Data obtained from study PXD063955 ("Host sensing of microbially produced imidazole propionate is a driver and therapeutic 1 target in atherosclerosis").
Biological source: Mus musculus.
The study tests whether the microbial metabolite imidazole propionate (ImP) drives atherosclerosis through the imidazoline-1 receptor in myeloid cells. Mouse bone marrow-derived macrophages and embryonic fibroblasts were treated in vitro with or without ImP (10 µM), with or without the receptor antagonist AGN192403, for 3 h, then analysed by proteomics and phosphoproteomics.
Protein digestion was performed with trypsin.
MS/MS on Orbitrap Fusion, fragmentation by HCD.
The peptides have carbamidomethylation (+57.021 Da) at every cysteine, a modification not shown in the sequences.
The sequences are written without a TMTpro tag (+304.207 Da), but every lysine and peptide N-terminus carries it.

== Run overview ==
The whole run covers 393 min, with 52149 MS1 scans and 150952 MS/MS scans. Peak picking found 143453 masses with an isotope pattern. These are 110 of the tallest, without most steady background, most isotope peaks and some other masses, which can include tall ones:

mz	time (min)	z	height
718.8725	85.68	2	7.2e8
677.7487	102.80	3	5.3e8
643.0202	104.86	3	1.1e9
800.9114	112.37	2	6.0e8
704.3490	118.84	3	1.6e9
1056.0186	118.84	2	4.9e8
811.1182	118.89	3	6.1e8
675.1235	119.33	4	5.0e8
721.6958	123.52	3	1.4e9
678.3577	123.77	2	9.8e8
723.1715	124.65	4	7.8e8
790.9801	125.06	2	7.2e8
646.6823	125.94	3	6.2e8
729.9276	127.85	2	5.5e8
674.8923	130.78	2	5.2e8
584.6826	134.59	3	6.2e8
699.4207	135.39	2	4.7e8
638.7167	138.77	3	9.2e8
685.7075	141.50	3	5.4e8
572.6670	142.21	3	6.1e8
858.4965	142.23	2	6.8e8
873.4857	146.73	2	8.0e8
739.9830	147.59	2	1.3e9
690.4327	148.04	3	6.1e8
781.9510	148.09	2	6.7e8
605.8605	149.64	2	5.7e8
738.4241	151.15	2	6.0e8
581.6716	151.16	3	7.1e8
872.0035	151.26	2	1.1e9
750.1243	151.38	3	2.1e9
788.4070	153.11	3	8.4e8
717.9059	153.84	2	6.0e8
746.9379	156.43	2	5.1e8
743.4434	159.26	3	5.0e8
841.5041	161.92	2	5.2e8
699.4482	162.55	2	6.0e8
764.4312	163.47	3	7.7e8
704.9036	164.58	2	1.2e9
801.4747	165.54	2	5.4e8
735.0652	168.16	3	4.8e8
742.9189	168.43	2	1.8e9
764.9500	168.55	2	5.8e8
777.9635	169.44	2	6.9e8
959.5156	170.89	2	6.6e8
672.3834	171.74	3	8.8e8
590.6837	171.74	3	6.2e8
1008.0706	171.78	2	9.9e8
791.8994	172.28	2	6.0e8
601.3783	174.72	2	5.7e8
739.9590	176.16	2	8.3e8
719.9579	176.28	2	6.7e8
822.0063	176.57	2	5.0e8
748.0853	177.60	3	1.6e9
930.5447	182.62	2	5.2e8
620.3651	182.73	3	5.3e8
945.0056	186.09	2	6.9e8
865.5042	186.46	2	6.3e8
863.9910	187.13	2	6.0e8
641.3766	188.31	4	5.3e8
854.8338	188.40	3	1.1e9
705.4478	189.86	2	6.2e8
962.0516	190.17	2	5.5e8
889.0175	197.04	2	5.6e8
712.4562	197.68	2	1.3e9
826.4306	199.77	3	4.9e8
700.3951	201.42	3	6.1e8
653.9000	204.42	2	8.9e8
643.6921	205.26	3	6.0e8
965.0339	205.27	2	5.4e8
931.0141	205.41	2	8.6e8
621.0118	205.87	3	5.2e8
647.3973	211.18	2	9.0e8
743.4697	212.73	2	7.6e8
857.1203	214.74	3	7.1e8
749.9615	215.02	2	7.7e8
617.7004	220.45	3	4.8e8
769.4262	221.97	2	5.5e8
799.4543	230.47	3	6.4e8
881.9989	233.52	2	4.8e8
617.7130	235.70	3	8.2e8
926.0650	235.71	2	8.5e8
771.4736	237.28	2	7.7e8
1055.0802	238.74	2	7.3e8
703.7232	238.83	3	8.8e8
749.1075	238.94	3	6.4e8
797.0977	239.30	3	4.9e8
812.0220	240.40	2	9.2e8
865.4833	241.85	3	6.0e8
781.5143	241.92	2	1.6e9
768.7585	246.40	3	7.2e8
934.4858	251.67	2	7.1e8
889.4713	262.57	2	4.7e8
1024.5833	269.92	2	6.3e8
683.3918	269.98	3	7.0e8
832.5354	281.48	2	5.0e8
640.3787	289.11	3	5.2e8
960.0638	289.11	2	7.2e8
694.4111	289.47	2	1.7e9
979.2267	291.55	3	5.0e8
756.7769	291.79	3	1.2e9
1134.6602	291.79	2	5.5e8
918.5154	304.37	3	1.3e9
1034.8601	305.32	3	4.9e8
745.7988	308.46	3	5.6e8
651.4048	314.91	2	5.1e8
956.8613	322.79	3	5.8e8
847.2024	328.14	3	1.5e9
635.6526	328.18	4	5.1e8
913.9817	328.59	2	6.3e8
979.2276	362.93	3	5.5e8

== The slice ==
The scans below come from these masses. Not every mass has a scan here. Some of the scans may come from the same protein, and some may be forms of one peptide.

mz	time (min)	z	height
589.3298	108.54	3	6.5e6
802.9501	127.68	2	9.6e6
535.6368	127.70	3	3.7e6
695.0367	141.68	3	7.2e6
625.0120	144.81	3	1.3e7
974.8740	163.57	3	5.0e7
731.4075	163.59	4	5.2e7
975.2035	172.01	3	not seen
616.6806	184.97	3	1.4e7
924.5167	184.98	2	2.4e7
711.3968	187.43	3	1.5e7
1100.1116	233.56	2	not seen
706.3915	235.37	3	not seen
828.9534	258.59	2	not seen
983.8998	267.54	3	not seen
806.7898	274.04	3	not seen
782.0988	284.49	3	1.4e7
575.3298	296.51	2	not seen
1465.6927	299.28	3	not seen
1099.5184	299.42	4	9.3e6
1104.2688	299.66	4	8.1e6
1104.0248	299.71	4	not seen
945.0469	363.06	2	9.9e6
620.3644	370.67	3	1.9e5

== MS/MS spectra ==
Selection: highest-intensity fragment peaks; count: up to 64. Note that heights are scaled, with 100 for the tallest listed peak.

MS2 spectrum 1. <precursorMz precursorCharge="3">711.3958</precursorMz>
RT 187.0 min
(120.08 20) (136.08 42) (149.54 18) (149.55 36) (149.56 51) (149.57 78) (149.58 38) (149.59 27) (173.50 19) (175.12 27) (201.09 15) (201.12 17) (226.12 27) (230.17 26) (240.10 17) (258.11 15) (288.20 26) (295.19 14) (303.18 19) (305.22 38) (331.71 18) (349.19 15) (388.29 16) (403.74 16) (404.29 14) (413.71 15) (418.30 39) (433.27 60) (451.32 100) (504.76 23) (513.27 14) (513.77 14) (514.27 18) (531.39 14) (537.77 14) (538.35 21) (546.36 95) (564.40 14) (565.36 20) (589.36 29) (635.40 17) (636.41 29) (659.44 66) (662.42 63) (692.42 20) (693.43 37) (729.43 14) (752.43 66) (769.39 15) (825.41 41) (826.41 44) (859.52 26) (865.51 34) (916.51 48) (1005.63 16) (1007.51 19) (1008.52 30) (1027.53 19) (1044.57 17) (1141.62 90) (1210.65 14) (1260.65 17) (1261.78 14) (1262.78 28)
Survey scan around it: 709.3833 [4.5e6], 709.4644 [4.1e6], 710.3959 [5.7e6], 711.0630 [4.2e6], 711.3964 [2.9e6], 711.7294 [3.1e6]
Top hit: QLIM[Oxidation]ANPQMQQLIQR (99%)
Protein: Ubiquilin-2 (Ubqln2, Q9QZM0) (or a close relative)
Peak labels:
| m/z | ion |
|---|---|
| 175.12 | y1 |
| 303.18 | y2 |
| 305.22 | intact tag |
| 433.27 | b1 |
| 514.27 | y8-17^2 |
| 546.36 | b2 |
| 659.44 | b3 |
| 916.51 | y7 |
| 1027.53 | y8-17 |
| 1044.57 | y8 |
| 1141.62 | y9 |

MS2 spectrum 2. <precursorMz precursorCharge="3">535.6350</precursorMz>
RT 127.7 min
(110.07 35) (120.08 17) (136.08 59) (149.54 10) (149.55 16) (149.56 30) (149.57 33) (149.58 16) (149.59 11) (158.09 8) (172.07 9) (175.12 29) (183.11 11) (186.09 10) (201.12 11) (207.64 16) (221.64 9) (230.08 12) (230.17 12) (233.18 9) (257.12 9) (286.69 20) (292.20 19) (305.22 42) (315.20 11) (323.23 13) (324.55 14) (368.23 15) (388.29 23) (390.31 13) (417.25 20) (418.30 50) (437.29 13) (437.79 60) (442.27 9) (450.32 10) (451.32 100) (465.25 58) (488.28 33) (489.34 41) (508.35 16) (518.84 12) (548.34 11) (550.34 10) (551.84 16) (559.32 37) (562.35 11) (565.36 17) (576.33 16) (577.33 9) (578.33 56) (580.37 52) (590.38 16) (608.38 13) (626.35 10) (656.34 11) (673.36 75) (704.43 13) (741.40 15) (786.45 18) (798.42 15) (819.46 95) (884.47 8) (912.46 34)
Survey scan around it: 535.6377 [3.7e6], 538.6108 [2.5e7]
Top hit: IATGGDINAAIER (99%)
Protein: Ubiquilin-2 (Ubqln2, Q9QZM0) (or a close relative)
Peak labels:
| m/z | ion |
|---|---|
| 158.09 | y1-17 |
| 175.12 | y1 |
| 230.08 | GGD internal |
| 257.12 | NAA internal |
| 305.22 | intact tag |
| 390.31 | a1 |
| 417.25 | y3 |
| 418.30 | b1 |
| 488.28 | y4 |
| 489.34 | b2 |
| 559.32 | y5 |
| 590.38 | b3 |
| 656.34 | y6-17 |
| 673.36 | y6 |
| 704.43 | b5 |
| 786.45 | y7 |
| 819.46 | b6 |

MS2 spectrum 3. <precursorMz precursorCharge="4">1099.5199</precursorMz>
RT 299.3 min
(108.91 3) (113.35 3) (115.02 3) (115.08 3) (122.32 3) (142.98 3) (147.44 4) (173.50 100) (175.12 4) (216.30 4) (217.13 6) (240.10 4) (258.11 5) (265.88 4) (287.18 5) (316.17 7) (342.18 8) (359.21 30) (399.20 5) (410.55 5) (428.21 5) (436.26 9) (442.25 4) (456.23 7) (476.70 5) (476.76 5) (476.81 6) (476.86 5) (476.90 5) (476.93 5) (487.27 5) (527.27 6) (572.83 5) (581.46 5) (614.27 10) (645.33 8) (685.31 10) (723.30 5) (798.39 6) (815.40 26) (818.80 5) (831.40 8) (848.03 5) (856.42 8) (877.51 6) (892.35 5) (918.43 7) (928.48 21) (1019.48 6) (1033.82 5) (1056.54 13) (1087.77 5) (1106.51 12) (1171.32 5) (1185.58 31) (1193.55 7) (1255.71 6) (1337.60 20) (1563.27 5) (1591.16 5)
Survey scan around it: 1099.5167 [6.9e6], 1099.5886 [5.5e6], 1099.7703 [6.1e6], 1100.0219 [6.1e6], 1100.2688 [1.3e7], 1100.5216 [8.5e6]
Top hit: MYTDIQEPMLNAAQEQFGGNPFATVGSSSTSGEGTQPSR (90%)
Protein: Ubiquilin-2 (Ubqln2, Q9QZM0)
Peak labels:
| m/z | ion |
|---|---|
| 175.12 | y1 |
| 316.17 | PFA internal |
| 342.18 | PML internal |
| 359.21 | y3 |
| 436.26 | b1 |
| 456.23 | PMLN internal |
| 487.27 | y4 |
| 527.27 | PMLNA internal |
| 645.33 | y6 |
| 815.40 | b4 |
| 831.40 | y8 |
| 918.43 | y9 |
| 928.48 | b5 |
| 1019.48 | y10 |
| 1056.54 | b6 |
| 1106.51 | y11 |
| 1185.58 | b7 |
| 1193.55 | y12 |
| 1337.60 | y14 |

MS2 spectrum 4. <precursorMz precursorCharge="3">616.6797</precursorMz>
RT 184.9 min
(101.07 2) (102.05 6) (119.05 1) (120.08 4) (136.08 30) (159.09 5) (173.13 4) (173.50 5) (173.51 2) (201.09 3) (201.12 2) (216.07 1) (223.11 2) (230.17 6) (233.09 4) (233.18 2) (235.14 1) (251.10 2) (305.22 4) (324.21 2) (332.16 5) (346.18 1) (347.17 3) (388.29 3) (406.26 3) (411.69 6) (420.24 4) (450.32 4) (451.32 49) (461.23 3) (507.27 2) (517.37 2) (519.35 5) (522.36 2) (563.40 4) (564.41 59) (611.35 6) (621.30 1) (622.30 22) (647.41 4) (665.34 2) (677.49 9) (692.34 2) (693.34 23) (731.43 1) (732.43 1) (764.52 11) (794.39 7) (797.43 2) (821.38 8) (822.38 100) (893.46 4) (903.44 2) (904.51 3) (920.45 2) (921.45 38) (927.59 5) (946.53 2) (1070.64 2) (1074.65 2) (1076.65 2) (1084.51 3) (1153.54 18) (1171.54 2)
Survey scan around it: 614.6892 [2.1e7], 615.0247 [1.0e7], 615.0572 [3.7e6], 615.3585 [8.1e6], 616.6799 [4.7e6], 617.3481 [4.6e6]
Top hit: DSDAEVYSIIK (99%)
Protein: Serine hydroxymethyltransferase, cytosolic (Shmt1, P50431)
Peak labels:
| m/z | ion |
|---|---|
| 102.05 | immonium E |
| 136.08 | immonium Y |
| 173.13 | SI-28 internal |
| 201.09 | AE internal |
| 201.12 | SI internal |
| 223.11 | YS-28 internal |
| 233.09 | YS-18 internal |
| 251.10 | YS internal |
| 305.22 | intact tag |
| 420.24 | b1 |
| 451.32 | y1 |
| 507.27 | b2 |
| 564.41 | y2 |
| 622.30 | b3 |
| 665.34 | a4 |
| 677.49 | y3 |
| 693.34 | b4 |
| 764.52 | y4 |
| 794.39 | a5 |
| 822.38 | b5 |
| 893.46 | a6 |
| 903.44 | b6-18 |
| 921.45 | b6 |
| 927.59 | y5 |
| 1084.51 | b7 |
| 1153.54 | b8-18 |
| 1171.54 | b8 |

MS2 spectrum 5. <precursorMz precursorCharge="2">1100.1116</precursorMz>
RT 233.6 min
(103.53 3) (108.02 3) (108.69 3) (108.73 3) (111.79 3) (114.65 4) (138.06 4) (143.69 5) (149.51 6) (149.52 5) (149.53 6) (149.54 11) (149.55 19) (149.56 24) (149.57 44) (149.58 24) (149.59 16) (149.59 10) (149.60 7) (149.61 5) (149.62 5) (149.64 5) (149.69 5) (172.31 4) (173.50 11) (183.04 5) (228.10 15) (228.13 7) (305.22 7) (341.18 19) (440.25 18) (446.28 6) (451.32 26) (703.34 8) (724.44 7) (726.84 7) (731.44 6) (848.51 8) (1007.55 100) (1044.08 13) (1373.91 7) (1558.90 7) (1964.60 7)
Top hit: no confident match

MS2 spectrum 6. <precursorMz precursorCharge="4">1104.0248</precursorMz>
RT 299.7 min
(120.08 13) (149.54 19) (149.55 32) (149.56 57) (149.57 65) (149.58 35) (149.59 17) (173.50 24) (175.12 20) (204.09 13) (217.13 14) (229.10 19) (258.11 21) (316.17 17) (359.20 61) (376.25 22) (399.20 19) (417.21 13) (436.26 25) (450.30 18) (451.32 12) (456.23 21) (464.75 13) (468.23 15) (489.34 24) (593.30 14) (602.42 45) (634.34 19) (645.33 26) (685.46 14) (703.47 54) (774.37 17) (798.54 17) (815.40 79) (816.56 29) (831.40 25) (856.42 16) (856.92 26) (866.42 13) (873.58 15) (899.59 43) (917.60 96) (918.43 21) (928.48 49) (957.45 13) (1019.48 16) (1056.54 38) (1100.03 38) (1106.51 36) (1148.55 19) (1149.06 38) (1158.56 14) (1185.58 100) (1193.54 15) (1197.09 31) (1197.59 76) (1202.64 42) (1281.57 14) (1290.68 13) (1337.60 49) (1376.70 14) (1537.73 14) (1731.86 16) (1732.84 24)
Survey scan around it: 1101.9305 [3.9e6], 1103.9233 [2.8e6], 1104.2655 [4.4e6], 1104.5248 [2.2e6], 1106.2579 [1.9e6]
Top hit: MYTDIQEPM[Oxidation]LNAAQEQFGGNPFATVGSSSTSGEGTQPSR at M+2 (55%); or MYTDIQEPMLNAAQEQFGGNP[Oxidation]FATVGSSSTSGEGTQPSR at M+2 (20%)
Too few site-determining ions to place the modification firmly.
Protein: Ubiquilin-2 (Ubqln2, Q9QZM0), if the peptide is right
Peak labels (best match):
| m/z | ion |
|---|---|
| 120.08 | immonium F |
| 175.12 | y1 |
| 316.17 | PFA internal |
| 359.20 | y3 |
| 417.21 | PFAT internal |
| 436.26 | b1 |
| 645.33 | y6 |
| 774.37 | y7 |
| 815.40 | b4 |
| 831.40 | y8 |
| 918.43 | y9 |
| 928.48 | b5 |
| 1019.48 | y10 |
| 1056.54 | b6 |
| 1106.51 | y11 |
| 1185.58 | b7 |
| 1193.54 | y12 |
| 1337.60 | y14 |

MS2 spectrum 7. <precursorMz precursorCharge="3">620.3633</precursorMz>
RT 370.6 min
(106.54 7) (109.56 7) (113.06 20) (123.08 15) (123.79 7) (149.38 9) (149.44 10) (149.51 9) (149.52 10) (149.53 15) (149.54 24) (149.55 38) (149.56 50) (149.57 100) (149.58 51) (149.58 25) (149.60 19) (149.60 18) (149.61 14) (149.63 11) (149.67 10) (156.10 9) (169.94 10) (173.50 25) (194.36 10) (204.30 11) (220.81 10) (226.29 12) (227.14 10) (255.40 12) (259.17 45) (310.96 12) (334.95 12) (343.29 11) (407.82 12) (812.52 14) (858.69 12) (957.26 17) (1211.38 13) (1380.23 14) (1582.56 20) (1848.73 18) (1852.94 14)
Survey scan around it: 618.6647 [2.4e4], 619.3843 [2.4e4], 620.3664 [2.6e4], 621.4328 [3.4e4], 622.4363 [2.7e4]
Top hit: none found

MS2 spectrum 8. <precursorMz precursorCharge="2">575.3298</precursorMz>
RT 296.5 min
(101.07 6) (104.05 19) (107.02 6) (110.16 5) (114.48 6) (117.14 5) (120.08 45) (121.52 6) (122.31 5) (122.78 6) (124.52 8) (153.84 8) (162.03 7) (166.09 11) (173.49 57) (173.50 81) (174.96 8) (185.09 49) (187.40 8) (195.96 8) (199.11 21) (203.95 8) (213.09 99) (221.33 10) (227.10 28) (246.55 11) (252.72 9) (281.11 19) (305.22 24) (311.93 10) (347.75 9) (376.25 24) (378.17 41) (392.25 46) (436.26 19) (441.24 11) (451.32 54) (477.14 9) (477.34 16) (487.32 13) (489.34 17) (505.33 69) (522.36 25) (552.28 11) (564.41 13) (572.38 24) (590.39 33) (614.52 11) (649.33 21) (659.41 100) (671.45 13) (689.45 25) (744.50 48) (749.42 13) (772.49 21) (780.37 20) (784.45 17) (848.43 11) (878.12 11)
Top hit: SLPGLPDF (99%)
Protein: Serine hydroxymethyltransferase, cytosolic (Shmt1, P50431)
Peak labels:
| m/z | ion |
|---|---|
| 120.08 | immonium F |
| 166.09 | y1 |
| 281.11 | y2 |
| 305.22 | intact tag |
| 378.17 | y3 |
| 392.25 | b1 |
| 477.34 | a2 |
| 487.32 | b2-18 |
| 505.33 | b2 |
| 659.41 | b4 |
| 744.50 | a5 |
| 772.49 | b5 |

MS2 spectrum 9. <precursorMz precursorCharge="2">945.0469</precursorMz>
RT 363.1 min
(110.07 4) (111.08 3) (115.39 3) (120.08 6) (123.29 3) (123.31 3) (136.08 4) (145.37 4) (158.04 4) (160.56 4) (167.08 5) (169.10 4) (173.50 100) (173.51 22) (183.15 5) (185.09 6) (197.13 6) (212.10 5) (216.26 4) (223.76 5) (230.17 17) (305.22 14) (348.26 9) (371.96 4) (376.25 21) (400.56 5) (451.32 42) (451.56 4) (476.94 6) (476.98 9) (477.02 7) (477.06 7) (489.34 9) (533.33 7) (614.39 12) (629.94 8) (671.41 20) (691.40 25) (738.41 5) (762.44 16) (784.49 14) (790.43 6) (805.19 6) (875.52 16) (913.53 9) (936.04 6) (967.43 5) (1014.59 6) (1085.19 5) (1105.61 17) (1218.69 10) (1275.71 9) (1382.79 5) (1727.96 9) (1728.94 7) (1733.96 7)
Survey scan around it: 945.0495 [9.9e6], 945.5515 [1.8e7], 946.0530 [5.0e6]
Top hit: ALSDALTELGYK (99%)
Protein: Serine hydroxymethyltransferase, cytosolic (Shmt1, P50431)
Peak labels:
| m/z | ion |
|---|---|
| 136.08 | immonium Y |
| 305.22 | intact tag |
| 348.26 | a1 |
| 376.25 | b1 |
| 451.32 | y1 |
| 489.34 | b2 |
| 614.39 | y2 |
| 671.41 | y3 |
| 691.40 | b4 |
| 762.44 | b5 |
| 784.49 | y4 |
| 875.52 | b6 |
| 913.53 | y5 |
| 936.04 | p-18^2 |
| 1014.59 | y6 |
| 1105.61 | b8 |
| 1218.69 | b9 |
| 1275.71 | b10 |

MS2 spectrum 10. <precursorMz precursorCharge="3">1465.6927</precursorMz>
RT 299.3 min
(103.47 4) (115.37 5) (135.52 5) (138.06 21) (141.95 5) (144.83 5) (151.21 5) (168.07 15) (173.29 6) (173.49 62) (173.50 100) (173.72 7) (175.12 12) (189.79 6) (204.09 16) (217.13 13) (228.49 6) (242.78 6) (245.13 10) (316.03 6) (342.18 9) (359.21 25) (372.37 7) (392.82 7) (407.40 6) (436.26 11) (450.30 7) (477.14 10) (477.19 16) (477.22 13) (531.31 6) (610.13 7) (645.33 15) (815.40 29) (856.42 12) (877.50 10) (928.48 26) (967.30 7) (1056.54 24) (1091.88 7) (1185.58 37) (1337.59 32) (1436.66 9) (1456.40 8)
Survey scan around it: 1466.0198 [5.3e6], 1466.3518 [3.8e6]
Same neutral mass as scan 3, at another charge and at about the same time. Shared peaks include that scan's b4, b5, b6, b7, y1, y3, y6 and y14.
Top hit: MYTDIQEPMLNAAQEQFGGNPFATVGSSSTSGEGTQPSR (90%)
Protein: Ubiquilin-2 (Ubqln2, Q9QZM0)
Peak labels:
| m/z | ion |
|---|---|
| 175.12 | y1 |
| 245.13 | y2-17 |
| 342.18 | y3-17 |
| 359.21 | y3 |
| 436.26 | b1 |
| 645.33 | y6 |
| 815.40 | b4 |
| 928.48 | b5 |
| 1056.54 | b6 |
| 1185.58 | b7 |
| 1337.59 | y14 |
| 1436.66 | y15 |

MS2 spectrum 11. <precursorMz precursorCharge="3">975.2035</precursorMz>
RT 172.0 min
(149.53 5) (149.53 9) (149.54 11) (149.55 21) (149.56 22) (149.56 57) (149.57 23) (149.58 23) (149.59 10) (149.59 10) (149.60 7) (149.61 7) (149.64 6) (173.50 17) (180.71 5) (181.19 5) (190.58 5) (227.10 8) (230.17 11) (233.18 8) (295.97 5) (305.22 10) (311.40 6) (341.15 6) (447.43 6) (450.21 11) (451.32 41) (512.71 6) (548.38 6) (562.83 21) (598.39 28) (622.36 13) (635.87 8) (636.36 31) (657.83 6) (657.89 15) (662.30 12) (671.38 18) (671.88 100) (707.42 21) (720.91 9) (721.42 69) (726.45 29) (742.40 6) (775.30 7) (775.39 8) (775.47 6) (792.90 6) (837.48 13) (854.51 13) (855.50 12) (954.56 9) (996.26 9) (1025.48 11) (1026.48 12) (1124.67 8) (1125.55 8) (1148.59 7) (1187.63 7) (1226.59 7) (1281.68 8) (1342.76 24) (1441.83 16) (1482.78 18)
Top hit: EKEEFAVPENSTVQ[Deamidated]QFK (55%); or EKEEFAVPEN[Deamidated]STVQQFK (35%)
Too few site-determining ions to place the modification firmly.
Protein: Ubiquilin-2 (Ubqln2, Q9QZM0)
Peak labels (best match):
| m/z | ion |
|---|---|
| 227.10 | PE internal |
| 305.22 | intact tag |
| 341.15 | PEN internal |
| 451.32 | y1 |
| 562.83 | b4^2 |
| 598.39 | y2 |
| 636.36 | b5^2 |
| 671.88 | b6^2 |
| 721.42 | b7^2 |
| 726.45 | y3 |
| 837.48 | y4-18 |
| 855.50 | y4 |
| 954.56 | y5 |
| 1342.76 | b6 |
| 1441.83 | b7 |
| 1482.78 | y10 |

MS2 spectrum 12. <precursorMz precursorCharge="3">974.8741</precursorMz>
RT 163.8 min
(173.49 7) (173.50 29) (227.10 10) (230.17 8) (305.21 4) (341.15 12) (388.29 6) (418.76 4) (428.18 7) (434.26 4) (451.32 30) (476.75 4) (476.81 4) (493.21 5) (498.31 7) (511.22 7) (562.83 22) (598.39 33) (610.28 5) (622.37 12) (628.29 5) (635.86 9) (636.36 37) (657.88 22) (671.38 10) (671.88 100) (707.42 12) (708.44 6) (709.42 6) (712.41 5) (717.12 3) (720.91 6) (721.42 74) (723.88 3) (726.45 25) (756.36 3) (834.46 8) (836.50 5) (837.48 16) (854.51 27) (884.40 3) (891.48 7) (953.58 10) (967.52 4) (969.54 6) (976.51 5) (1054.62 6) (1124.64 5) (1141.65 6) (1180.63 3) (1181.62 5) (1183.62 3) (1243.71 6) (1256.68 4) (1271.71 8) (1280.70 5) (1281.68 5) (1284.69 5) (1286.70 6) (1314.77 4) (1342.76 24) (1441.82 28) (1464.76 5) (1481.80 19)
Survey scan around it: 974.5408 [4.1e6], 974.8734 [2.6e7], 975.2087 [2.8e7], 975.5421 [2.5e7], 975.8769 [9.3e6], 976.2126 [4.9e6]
Top hit: EKEEFAVPENSTVQQFK (99%)
Protein: Ubiquilin-2 (Ubqln2, Q9QZM0)
Peak labels:
| m/z | ion |
|---|---|
| 227.10 | PE internal |
| 305.21 | intact tag |
| 341.15 | PEN internal |
| 428.18 | PENS internal |
| 434.26 | b1 |
| 451.32 | y1 |
| 498.31 | b3^2 |
| 562.83 | b4^2 |
| 598.39 | y2 |
| 628.29 | PENSTV internal |
| 636.36 | b5^2 |
| 671.88 | b6^2 |
| 708.44 | y3-18 |
| 709.42 | y3-17 |
| 712.41 | b7-18^2 |
| 721.42 | b7^2 |
| 726.45 | y3 |
| 834.46 | b9^2 |
| 836.50 | y4-18 |
| 837.48 | y4-17 |
| 854.51 | y4 |
| 891.48 | b10^2 |
| 953.58 | y5 |
| 976.51 | b12-18^2 |
| 1054.62 | y6 |
| 1124.64 | b4 |
| 1141.65 | y7 |
| 1243.71 | a5 |
| 1271.71 | b5 |
| 1342.76 | b6 |
| 1441.82 | b7 |
| 1464.76 | y10-17 |
| 1481.80 | y10 |

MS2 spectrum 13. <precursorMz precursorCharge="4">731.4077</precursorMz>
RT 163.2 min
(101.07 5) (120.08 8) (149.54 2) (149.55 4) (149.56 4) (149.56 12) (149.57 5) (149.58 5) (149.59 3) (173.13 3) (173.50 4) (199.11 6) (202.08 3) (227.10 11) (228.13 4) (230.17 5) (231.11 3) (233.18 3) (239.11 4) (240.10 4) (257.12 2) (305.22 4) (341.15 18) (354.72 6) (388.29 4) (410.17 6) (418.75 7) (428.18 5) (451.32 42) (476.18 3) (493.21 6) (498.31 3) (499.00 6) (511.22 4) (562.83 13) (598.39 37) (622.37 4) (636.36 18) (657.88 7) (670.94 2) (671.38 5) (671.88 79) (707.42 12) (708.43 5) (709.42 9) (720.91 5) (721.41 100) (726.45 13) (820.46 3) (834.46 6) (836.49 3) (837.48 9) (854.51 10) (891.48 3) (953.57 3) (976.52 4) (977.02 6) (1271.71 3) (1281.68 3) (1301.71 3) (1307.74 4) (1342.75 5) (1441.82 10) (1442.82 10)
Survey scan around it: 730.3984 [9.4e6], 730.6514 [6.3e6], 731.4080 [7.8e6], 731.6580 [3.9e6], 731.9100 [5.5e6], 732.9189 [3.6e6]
The same neutral mass as scan 12, at another charge. Shared peaks include scan 12's b7^2, b9^2, b10^2, y1, y2, y3, y4 and y5.
Top hit: EKEEFAVPENSTVQQFK (99%)
Protein: Ubiquilin-2 (Ubqln2, Q9QZM0)
Peak labels:
| m/z | ion |
|---|---|
| 101.07 | immonium Q |
| 120.08 | immonium F |
| 199.11 | PE-28 internal |
| 202.08 | NS internal |
| 227.10 | PE internal |
| 228.13 | VQ internal |
| 257.12 | QQ internal |
| 305.22 | intact tag |
| 341.15 | PEN internal |
| 428.18 | PENS internal |
| 451.32 | y1 |
| 498.31 | b3^2 |
| 562.83 | b4^2 |
| 598.39 | y2 |
| 636.36 | b5^2 |
| 671.88 | b6^2 |
| 709.42 | y3-17 |
| 721.41 | b7^2 |
| 726.45 | y3 |
| 834.46 | b9^2 |
| 836.49 | y4-18 |
| 837.48 | y4-17 |
| 854.51 | y4 |
| 891.48 | b10^2 |
| 953.57 | y5 |
| 976.52 | b12-18^2 |
| 977.02 | b12-17^2 |
| 1271.71 | b5 |
| 1342.75 | b6 |
| 1441.82 | b7 |
| 1442.82 | b7 M+1 |

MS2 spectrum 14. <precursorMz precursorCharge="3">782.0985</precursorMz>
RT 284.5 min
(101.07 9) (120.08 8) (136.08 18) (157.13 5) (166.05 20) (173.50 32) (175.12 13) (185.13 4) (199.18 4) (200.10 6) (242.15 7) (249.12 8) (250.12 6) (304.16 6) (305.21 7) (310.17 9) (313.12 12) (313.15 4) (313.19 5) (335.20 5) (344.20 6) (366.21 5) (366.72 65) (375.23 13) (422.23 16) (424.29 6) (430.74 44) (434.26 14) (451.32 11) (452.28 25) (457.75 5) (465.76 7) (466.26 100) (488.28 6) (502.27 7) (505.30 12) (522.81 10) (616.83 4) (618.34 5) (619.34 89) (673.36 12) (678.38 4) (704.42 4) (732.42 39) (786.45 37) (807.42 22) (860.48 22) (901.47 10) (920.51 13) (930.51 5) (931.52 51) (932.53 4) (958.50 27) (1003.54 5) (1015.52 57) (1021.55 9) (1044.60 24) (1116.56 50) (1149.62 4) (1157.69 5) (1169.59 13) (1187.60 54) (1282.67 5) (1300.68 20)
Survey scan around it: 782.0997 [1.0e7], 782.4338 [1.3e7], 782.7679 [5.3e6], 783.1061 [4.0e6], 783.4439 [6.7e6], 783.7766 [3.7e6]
Relative to scan 2, the neutral mass is about 739.39 Da heavier. Recurring here: that scan's y1, y4, y6 and y7. Moved by the same mass: scan 2's b1 to 1157.69 (b8 here).
Top hit: EANLQALIATGGDINAAIER (99%)
Protein: Ubiquilin-2 (Ubqln2, Q9QZM0) (or a close relative)
Peak labels:
| m/z | ion |
|---|---|
| 101.07 | immonium Q |
| 157.13 | AL-28 internal |
| 175.12 | y1 |
| 185.13 | AL internal |
| 200.10 | QA internal |
| 242.15 | LQ internal |
| 304.16 | y2 |
| 305.21 | intact tag |
| 313.19 | LQA internal |
| 434.26 | b1 |
| 488.28 | y4 |
| 505.30 | b2 |
| 619.34 | b3 |
| 673.36 | y6 |
| 704.42 | a4 |
| 732.42 | b4 |
| 786.45 | y7 |
| 860.48 | b5 |
| 901.47 | y8 |
| 920.51 | y18^2 |
| 931.52 | b6 |
| 958.50 | y9 |
| 1015.52 | y10 |
| 1044.60 | b7 |
| 1116.56 | y11 |
| 1157.69 | b8 |
| 1169.59 | y12-18 |
| 1187.60 | y12 |
| 1282.67 | y13-18 |
| 1300.68 | y13 |

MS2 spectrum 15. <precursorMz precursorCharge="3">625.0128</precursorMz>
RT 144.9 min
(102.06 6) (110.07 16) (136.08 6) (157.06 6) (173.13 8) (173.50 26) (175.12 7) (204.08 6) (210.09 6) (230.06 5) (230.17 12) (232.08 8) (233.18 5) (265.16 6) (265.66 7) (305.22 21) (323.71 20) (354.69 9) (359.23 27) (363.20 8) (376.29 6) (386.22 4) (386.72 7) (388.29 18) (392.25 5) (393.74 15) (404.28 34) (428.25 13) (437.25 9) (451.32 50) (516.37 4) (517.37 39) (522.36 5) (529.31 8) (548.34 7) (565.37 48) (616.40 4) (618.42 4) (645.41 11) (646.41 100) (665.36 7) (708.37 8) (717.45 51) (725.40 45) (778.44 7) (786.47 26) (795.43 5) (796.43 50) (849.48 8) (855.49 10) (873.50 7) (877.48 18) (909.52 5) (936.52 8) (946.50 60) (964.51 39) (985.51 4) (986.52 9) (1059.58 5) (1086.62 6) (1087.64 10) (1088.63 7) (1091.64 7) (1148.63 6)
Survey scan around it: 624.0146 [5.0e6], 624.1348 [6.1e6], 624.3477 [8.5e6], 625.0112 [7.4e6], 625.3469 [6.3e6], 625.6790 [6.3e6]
Top hit: VLEACSIACNK (99%)
Protein: Serine hydroxymethyltransferase, cytosolic (Shmt1, P50431)
Peak labels:
| m/z | ion |
|---|---|
| 102.06 | immonium E |
| 204.08 | AC-28 internal |
| 232.08 | AC internal |
| 305.22 | intact tag |
| 354.69 | y3-17^2 |
| 363.20 | y3^2 |
| 376.29 | a1 |
| 404.28 | b1 |
| 451.32 | y1 |
| 517.37 | b2 |
| 548.34 | y2-17 |
| 565.37 | y2 |
| 618.42 | a3 |
| 646.41 | b3 |
| 708.37 | y3-17 |
| 717.45 | b4 |
| 725.40 | y3 |
| 796.43 | y4 |
| 849.48 | a5 |
| 877.48 | b5 |
| 909.52 | y5 |
| 936.52 | a6 |
| 946.50 | b6-18 |
| 964.51 | b6 |
| 1059.58 | b7-18 |
| 1148.63 | b8 |

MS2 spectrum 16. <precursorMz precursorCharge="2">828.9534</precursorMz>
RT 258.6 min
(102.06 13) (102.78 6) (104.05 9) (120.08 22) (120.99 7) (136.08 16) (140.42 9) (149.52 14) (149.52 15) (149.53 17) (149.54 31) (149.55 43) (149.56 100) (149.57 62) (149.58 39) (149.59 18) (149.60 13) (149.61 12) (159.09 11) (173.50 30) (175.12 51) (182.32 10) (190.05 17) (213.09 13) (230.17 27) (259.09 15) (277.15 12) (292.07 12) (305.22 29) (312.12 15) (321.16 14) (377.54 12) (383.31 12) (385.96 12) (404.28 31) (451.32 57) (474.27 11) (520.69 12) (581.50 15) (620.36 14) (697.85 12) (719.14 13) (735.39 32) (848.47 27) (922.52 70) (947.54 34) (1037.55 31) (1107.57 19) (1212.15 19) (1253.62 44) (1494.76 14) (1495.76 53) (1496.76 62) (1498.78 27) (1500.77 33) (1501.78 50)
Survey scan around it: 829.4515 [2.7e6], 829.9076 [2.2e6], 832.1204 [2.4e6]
Top hit: VTDDLVCLVYR (99%)
Protein: Signal recognition particle 9 kDa protein (Srp9, P49962)
Peak labels:
| m/z | ion |
|---|---|
| 136.08 | immonium Y |
| 175.12 | y1 |
| 305.22 | intact tag |
| 321.16 | y2-17 |
| 404.28 | b1 |
| 620.36 | b3 |
| 735.39 | b4 |
| 848.47 | b5 |
| 922.52 | y7 |
| 947.54 | b6 |
| 1037.55 | y8 |
| 1107.57 | b7 |
| 1253.62 | y10 |

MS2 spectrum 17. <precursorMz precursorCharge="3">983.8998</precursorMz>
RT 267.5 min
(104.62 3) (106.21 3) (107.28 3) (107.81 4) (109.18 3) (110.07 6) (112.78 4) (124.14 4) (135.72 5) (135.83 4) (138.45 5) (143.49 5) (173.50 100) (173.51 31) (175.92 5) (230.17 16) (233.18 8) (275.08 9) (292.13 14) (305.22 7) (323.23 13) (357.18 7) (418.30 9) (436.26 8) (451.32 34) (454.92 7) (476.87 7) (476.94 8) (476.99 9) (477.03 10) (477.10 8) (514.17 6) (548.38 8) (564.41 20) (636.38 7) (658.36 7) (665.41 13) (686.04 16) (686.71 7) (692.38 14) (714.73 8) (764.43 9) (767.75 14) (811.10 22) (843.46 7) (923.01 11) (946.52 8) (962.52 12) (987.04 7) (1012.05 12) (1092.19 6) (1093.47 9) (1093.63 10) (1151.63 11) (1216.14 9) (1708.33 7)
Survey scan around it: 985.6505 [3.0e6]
Top hit: MLSQPLKDSDAEVYSIIK (90%)
Protein: Serine hydroxymethyltransferase, cytosolic (Shmt1, P50431)
Peak labels:
| m/z | ion |
|---|---|
| 305.22 | intact tag |
| 436.26 | b1 |
| 451.32 | y1 |
| 564.41 | y2 |
| 636.38 | b3 |
| 764.43 | b4 |
| 962.52 | b12^2 |
| 1012.05 | b13^2 |
| 1093.63 | y14^2 |

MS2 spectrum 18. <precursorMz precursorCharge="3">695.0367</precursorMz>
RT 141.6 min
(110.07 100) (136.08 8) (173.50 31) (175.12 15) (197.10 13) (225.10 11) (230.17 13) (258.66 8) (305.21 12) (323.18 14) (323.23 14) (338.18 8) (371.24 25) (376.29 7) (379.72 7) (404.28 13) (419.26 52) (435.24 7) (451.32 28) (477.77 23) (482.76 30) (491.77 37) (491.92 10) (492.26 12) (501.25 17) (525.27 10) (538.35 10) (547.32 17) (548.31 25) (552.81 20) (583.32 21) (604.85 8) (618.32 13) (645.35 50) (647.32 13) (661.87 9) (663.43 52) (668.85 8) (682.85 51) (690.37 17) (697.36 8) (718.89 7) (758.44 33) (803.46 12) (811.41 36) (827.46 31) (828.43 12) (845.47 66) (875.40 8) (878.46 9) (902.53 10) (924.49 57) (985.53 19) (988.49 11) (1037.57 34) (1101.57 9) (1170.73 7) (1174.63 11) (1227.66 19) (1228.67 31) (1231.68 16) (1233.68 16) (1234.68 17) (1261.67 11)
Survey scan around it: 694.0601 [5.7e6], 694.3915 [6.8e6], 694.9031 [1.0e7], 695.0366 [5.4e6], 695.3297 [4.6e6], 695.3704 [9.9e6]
Top hit: NPEISHLLNNPDIM[Oxidation]R (99%)
Protein: Ubiquilin-2 (Ubqln2, Q9QZM0)
Peak labels:
| m/z | ion |
|---|---|
| 110.07 | immonium H |
| 175.12 | y1 |
| 305.21 | intact tag |
| 338.18 | ISH internal |
| 371.24 | y3-64 |
| 419.26 | b1 |
| 435.24 | y3 |
| 482.76 | b6-18^2 |
| 491.77 | b6^2 |
| 548.31 | b7^2 |
| 583.32 | y5-64 |
| 604.85 | b8^2 |
| 645.35 | b3 |
| 647.32 | y5 |
| 661.87 | b9^2 |
| 697.36 | y6-64 |
| 718.89 | b10^2 |
| 758.44 | b4 |
| 811.41 | y7-64 |
| 827.46 | b5-18 |
| 845.47 | b5 |
| 875.40 | y7 |
| 924.49 | y8-64 |
| 988.49 | y8 |
| 1037.57 | y9-64 |
| 1101.57 | y9 |
| 1174.63 | y10-64 |
| 1261.67 | y11-64 |

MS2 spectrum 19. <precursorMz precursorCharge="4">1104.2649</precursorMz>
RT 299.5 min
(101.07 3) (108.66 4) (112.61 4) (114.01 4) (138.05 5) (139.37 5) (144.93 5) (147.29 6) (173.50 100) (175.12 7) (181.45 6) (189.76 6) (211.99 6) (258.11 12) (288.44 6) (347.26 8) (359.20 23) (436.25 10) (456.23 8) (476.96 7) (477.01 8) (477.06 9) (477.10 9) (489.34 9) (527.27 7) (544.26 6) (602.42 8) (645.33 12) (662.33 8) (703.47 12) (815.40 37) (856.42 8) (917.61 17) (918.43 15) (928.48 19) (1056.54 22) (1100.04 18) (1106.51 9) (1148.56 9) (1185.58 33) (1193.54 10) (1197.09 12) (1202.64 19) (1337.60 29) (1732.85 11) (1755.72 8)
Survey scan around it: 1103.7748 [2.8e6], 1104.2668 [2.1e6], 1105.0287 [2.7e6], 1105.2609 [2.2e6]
Top hit: MYTDIQEPM[Oxidation]LN[Deamidated]AAQEQFGGNPFATVGSSSTSGEGTQPSR at M+2 (30%); or MYTDIQEPM[Oxidation]LNAAQEQFGGN[Deamidated]PFATVGSSSTSGEGTQPSR at M+2 (25%); or MYTDIQEPM[Oxidation]LNAAQEQFGGNPFATVGSSSTSGEGTQPSR at M+3 (15%); or MYTDIQEPM[Oxidation]LNAAQ[Deamidated]EQFGGNPFATVGSSSTSGEGTQPSR at M+2 (5%)
Deamidation and a 13C precursor both add about 1 Da.
Protein: Ubiquilin-2 (Ubqln2, Q9QZM0), if the peptide is right
Peak labels (best match):
| m/z | ion |
|---|---|
| 101.07 | immonium Q |
| 175.12 | y1 |
| 258.11 | N[Deamidated]AA internal |
| 359.20 | y3 |
| 436.25 | b1 |
| 645.33 | y6 |
| 815.40 | b4 |
| 918.43 | y9 |
| 928.48 | b5 |
| 1056.54 | b6 |
| 1106.51 | y11 |
| 1185.58 | b7 |
| 1193.54 | y12 |
| 1337.60 | y14 |

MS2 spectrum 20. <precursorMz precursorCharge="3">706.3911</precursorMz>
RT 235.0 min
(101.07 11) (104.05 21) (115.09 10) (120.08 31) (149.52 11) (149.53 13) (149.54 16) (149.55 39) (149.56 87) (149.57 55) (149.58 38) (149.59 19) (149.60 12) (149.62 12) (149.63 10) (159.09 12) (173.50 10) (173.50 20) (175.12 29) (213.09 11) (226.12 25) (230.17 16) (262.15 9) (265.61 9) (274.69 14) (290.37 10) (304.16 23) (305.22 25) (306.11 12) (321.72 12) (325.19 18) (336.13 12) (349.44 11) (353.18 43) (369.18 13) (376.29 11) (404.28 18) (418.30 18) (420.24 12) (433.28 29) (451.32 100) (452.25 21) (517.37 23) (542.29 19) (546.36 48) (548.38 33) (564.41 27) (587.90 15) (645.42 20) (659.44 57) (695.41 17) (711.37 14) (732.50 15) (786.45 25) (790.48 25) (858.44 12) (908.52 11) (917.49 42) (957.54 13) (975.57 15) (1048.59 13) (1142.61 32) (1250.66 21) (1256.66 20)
Compared with scan 1, the neutral mass is about 15.01 Da lighter. Recurring here: that scan's b1, b2, b3 and y1.
Top hit: QLIMANPQMQQLIQ[Deamidated]R (95%)
Protein: Ubiquilin-2 (Ubqln2, Q9QZM0) (or a close relative)
Peak labels:
| m/z | ion |
|---|---|
| 101.07 | immonium Q |
| 104.05 | immonium M |
| 175.12 | y1 |
| 304.16 | y2 |
| 305.22 | intact tag |
| 433.28 | b1 |
| 546.36 | b2 |
| 659.44 | b3 |
| 786.45 | y6 |
| 790.48 | b4 |
| 917.49 | y7 |
| 975.57 | b6 |
| 1142.61 | y9 |

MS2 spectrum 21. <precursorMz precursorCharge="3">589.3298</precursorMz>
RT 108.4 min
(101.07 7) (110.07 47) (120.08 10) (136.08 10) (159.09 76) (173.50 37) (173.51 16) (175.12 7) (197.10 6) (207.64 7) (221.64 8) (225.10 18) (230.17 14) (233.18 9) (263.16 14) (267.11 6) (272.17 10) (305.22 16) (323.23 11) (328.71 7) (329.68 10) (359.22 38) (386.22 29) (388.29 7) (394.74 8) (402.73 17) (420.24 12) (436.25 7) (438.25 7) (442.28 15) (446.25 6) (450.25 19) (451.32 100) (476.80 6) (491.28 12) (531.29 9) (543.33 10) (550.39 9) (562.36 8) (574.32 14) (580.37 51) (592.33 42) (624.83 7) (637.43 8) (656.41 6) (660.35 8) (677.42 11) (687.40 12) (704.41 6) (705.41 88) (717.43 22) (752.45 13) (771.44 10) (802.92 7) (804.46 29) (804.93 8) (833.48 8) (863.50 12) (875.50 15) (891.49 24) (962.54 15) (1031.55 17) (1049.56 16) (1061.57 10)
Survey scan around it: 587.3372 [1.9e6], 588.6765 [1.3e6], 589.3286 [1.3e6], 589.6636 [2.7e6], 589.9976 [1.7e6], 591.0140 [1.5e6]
Top hit: DATLWASHEK (99%)
Protein: Serine hydroxymethyltransferase, cytosolic (Shmt1, P50431)
Peak labels:
| m/z | ion |
|---|---|
| 110.07 | immonium H |
| 159.09 | immonium W |
| 197.10 | SH-28 internal |
| 225.10 | SH internal |
| 267.11 | HE internal |
| 305.22 | intact tag |
| 359.22 | y3^2 |
| 402.73 | y4^2 |
| 420.24 | b1 |
| 438.25 | y5^2 |
| 451.32 | y1 |
| 491.28 | b2 |
| 531.29 | y6^2 |
| 562.36 | y2-18 |
| 574.32 | b3-18 |
| 580.37 | y2 |
| 592.33 | b3 |
| 677.42 | a4 |
| 687.40 | b4-18 |
| 705.41 | b4 |
| 717.43 | y3 |
| 804.46 | y4 |
| 863.50 | a5 |
| 875.50 | y5 |
| 891.49 | b5 |
| 962.54 | b6 |
| 1031.55 | b7-18 |
| 1049.56 | b7 |
| 1061.57 | y6 |

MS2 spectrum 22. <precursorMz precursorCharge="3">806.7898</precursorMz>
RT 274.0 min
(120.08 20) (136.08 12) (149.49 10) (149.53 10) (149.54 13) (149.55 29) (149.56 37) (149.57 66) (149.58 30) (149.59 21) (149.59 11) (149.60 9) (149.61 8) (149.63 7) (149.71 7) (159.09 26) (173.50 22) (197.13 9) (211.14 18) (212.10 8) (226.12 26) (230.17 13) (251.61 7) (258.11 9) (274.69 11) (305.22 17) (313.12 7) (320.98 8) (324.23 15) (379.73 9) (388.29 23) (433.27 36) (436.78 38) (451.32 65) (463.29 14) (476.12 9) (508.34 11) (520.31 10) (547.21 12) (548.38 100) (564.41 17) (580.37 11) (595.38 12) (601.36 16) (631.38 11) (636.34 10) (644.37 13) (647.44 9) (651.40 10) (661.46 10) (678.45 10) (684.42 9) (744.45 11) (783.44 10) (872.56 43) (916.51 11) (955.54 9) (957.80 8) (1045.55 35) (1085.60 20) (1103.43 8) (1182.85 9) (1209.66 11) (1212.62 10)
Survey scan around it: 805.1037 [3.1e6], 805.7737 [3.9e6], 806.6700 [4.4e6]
Top hit: QPGGLAEQWFQPPNLK (99%)
Protein: Serine/threonine-protein kinase haspin (Haspin, Q9Z0R0)
Peak labels:
| m/z | ion |
|---|---|
| 120.08 | immonium F |
| 159.09 | immonium W |
| 212.10 | PGG internal |
| 305.22 | intact tag |
| 433.27 | b1 |
| 436.78 | y5^2 |
| 451.32 | y1 |
| 564.41 | y2 |
| 644.37 | b4 |
| 678.45 | y3 |
| 872.56 | y5 |
| 916.51 | y13^2 |
| 1085.60 | b8 |

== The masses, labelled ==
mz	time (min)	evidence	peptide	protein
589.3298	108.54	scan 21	DATLWASHEK	Shmt1
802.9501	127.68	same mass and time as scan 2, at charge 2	IATGGDINAAIER	Ubqln2 (or a close relative)
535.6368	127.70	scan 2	IATGGDINAAIER	Ubqln2 (or a close relative)
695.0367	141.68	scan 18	NPEISHLLNNPDIM[Oxidation]R	Ubqln2
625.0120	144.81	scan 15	VLEACSIACNK	Shmt1
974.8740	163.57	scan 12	EKEEFAVPENSTVQQFK	Ubqln2
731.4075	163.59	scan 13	EKEEFAVPENSTVQQFK	Ubqln2
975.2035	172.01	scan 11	EKEEFAVPENSTVQ[Deamidated]QFK (site uncertain)	Ubqln2
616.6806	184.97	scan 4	DSDAEVYSIIK	Shmt1
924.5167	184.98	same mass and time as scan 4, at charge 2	DSDAEVYSIIK	Shmt1
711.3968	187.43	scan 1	QLIM[Oxidation]ANPQMQQLIQR	Ubqln2 (or a close relative)
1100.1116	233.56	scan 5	unassigned	-
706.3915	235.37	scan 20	QLIMANPQMQQLIQ[Deamidated]R	Ubqln2 (or a close relative)
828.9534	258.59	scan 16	VTDDLVCLVYR	Srp9
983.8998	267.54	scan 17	MLSQPLKDSDAEVYSIIK	Shmt1
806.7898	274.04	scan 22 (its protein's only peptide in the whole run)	QPGGLAEQWFQPPNLK	Haspin (rests on one peptide)
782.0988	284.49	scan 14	EANLQALIATGGDINAAIER	Ubqln2 (or a close relative)
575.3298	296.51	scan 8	SLPGLPDF	Shmt1
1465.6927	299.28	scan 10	MYTDIQEPMLNAAQEQFGGNPFATVGSSSTSGEGTQPSR	Ubqln2
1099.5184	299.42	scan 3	MYTDIQEPMLNAAQEQFGGNPFATVGSSSTSGEGTQPSR	Ubqln2
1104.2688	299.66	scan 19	MYTDIQEPM[Oxidation]LN[Deamidated]AAQEQFGGNPFATVGSSSTSGEGTQPSR at M+2 (only a guess)	Ubqln2, if the peptide is right
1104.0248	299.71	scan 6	MYTDIQEPM[Oxidation]LNAAQEQFGGNPFATVGSSSTSGEGTQPSR at M+2 (uncertain)	Ubqln2, if the peptide is right
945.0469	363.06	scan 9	ALSDALTELGYK	Shmt1
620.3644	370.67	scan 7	unassigned	-

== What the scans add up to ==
- Scans 1, 2, 3, 10, 11, 12, 13, 14, 18 and 20: 6 peptides of Ubiquilin-2 (Ubqln2, Q9QZM0). These scans cover residues 42-58, 214-243, 282-320 and 612-631 of its 638 residues. 3 of the peptides could also come from a close relative. Scans 6 and 19 may belong here too.
- Scans 4, 8, 9, 15, 17 and 21: 6 peptides of Serine hydroxymethyltransferase, cytosolic (Shmt1, P50431). These scans cover residues 5-32, 331-342, 370-380 and 471-478 of its 478 residues.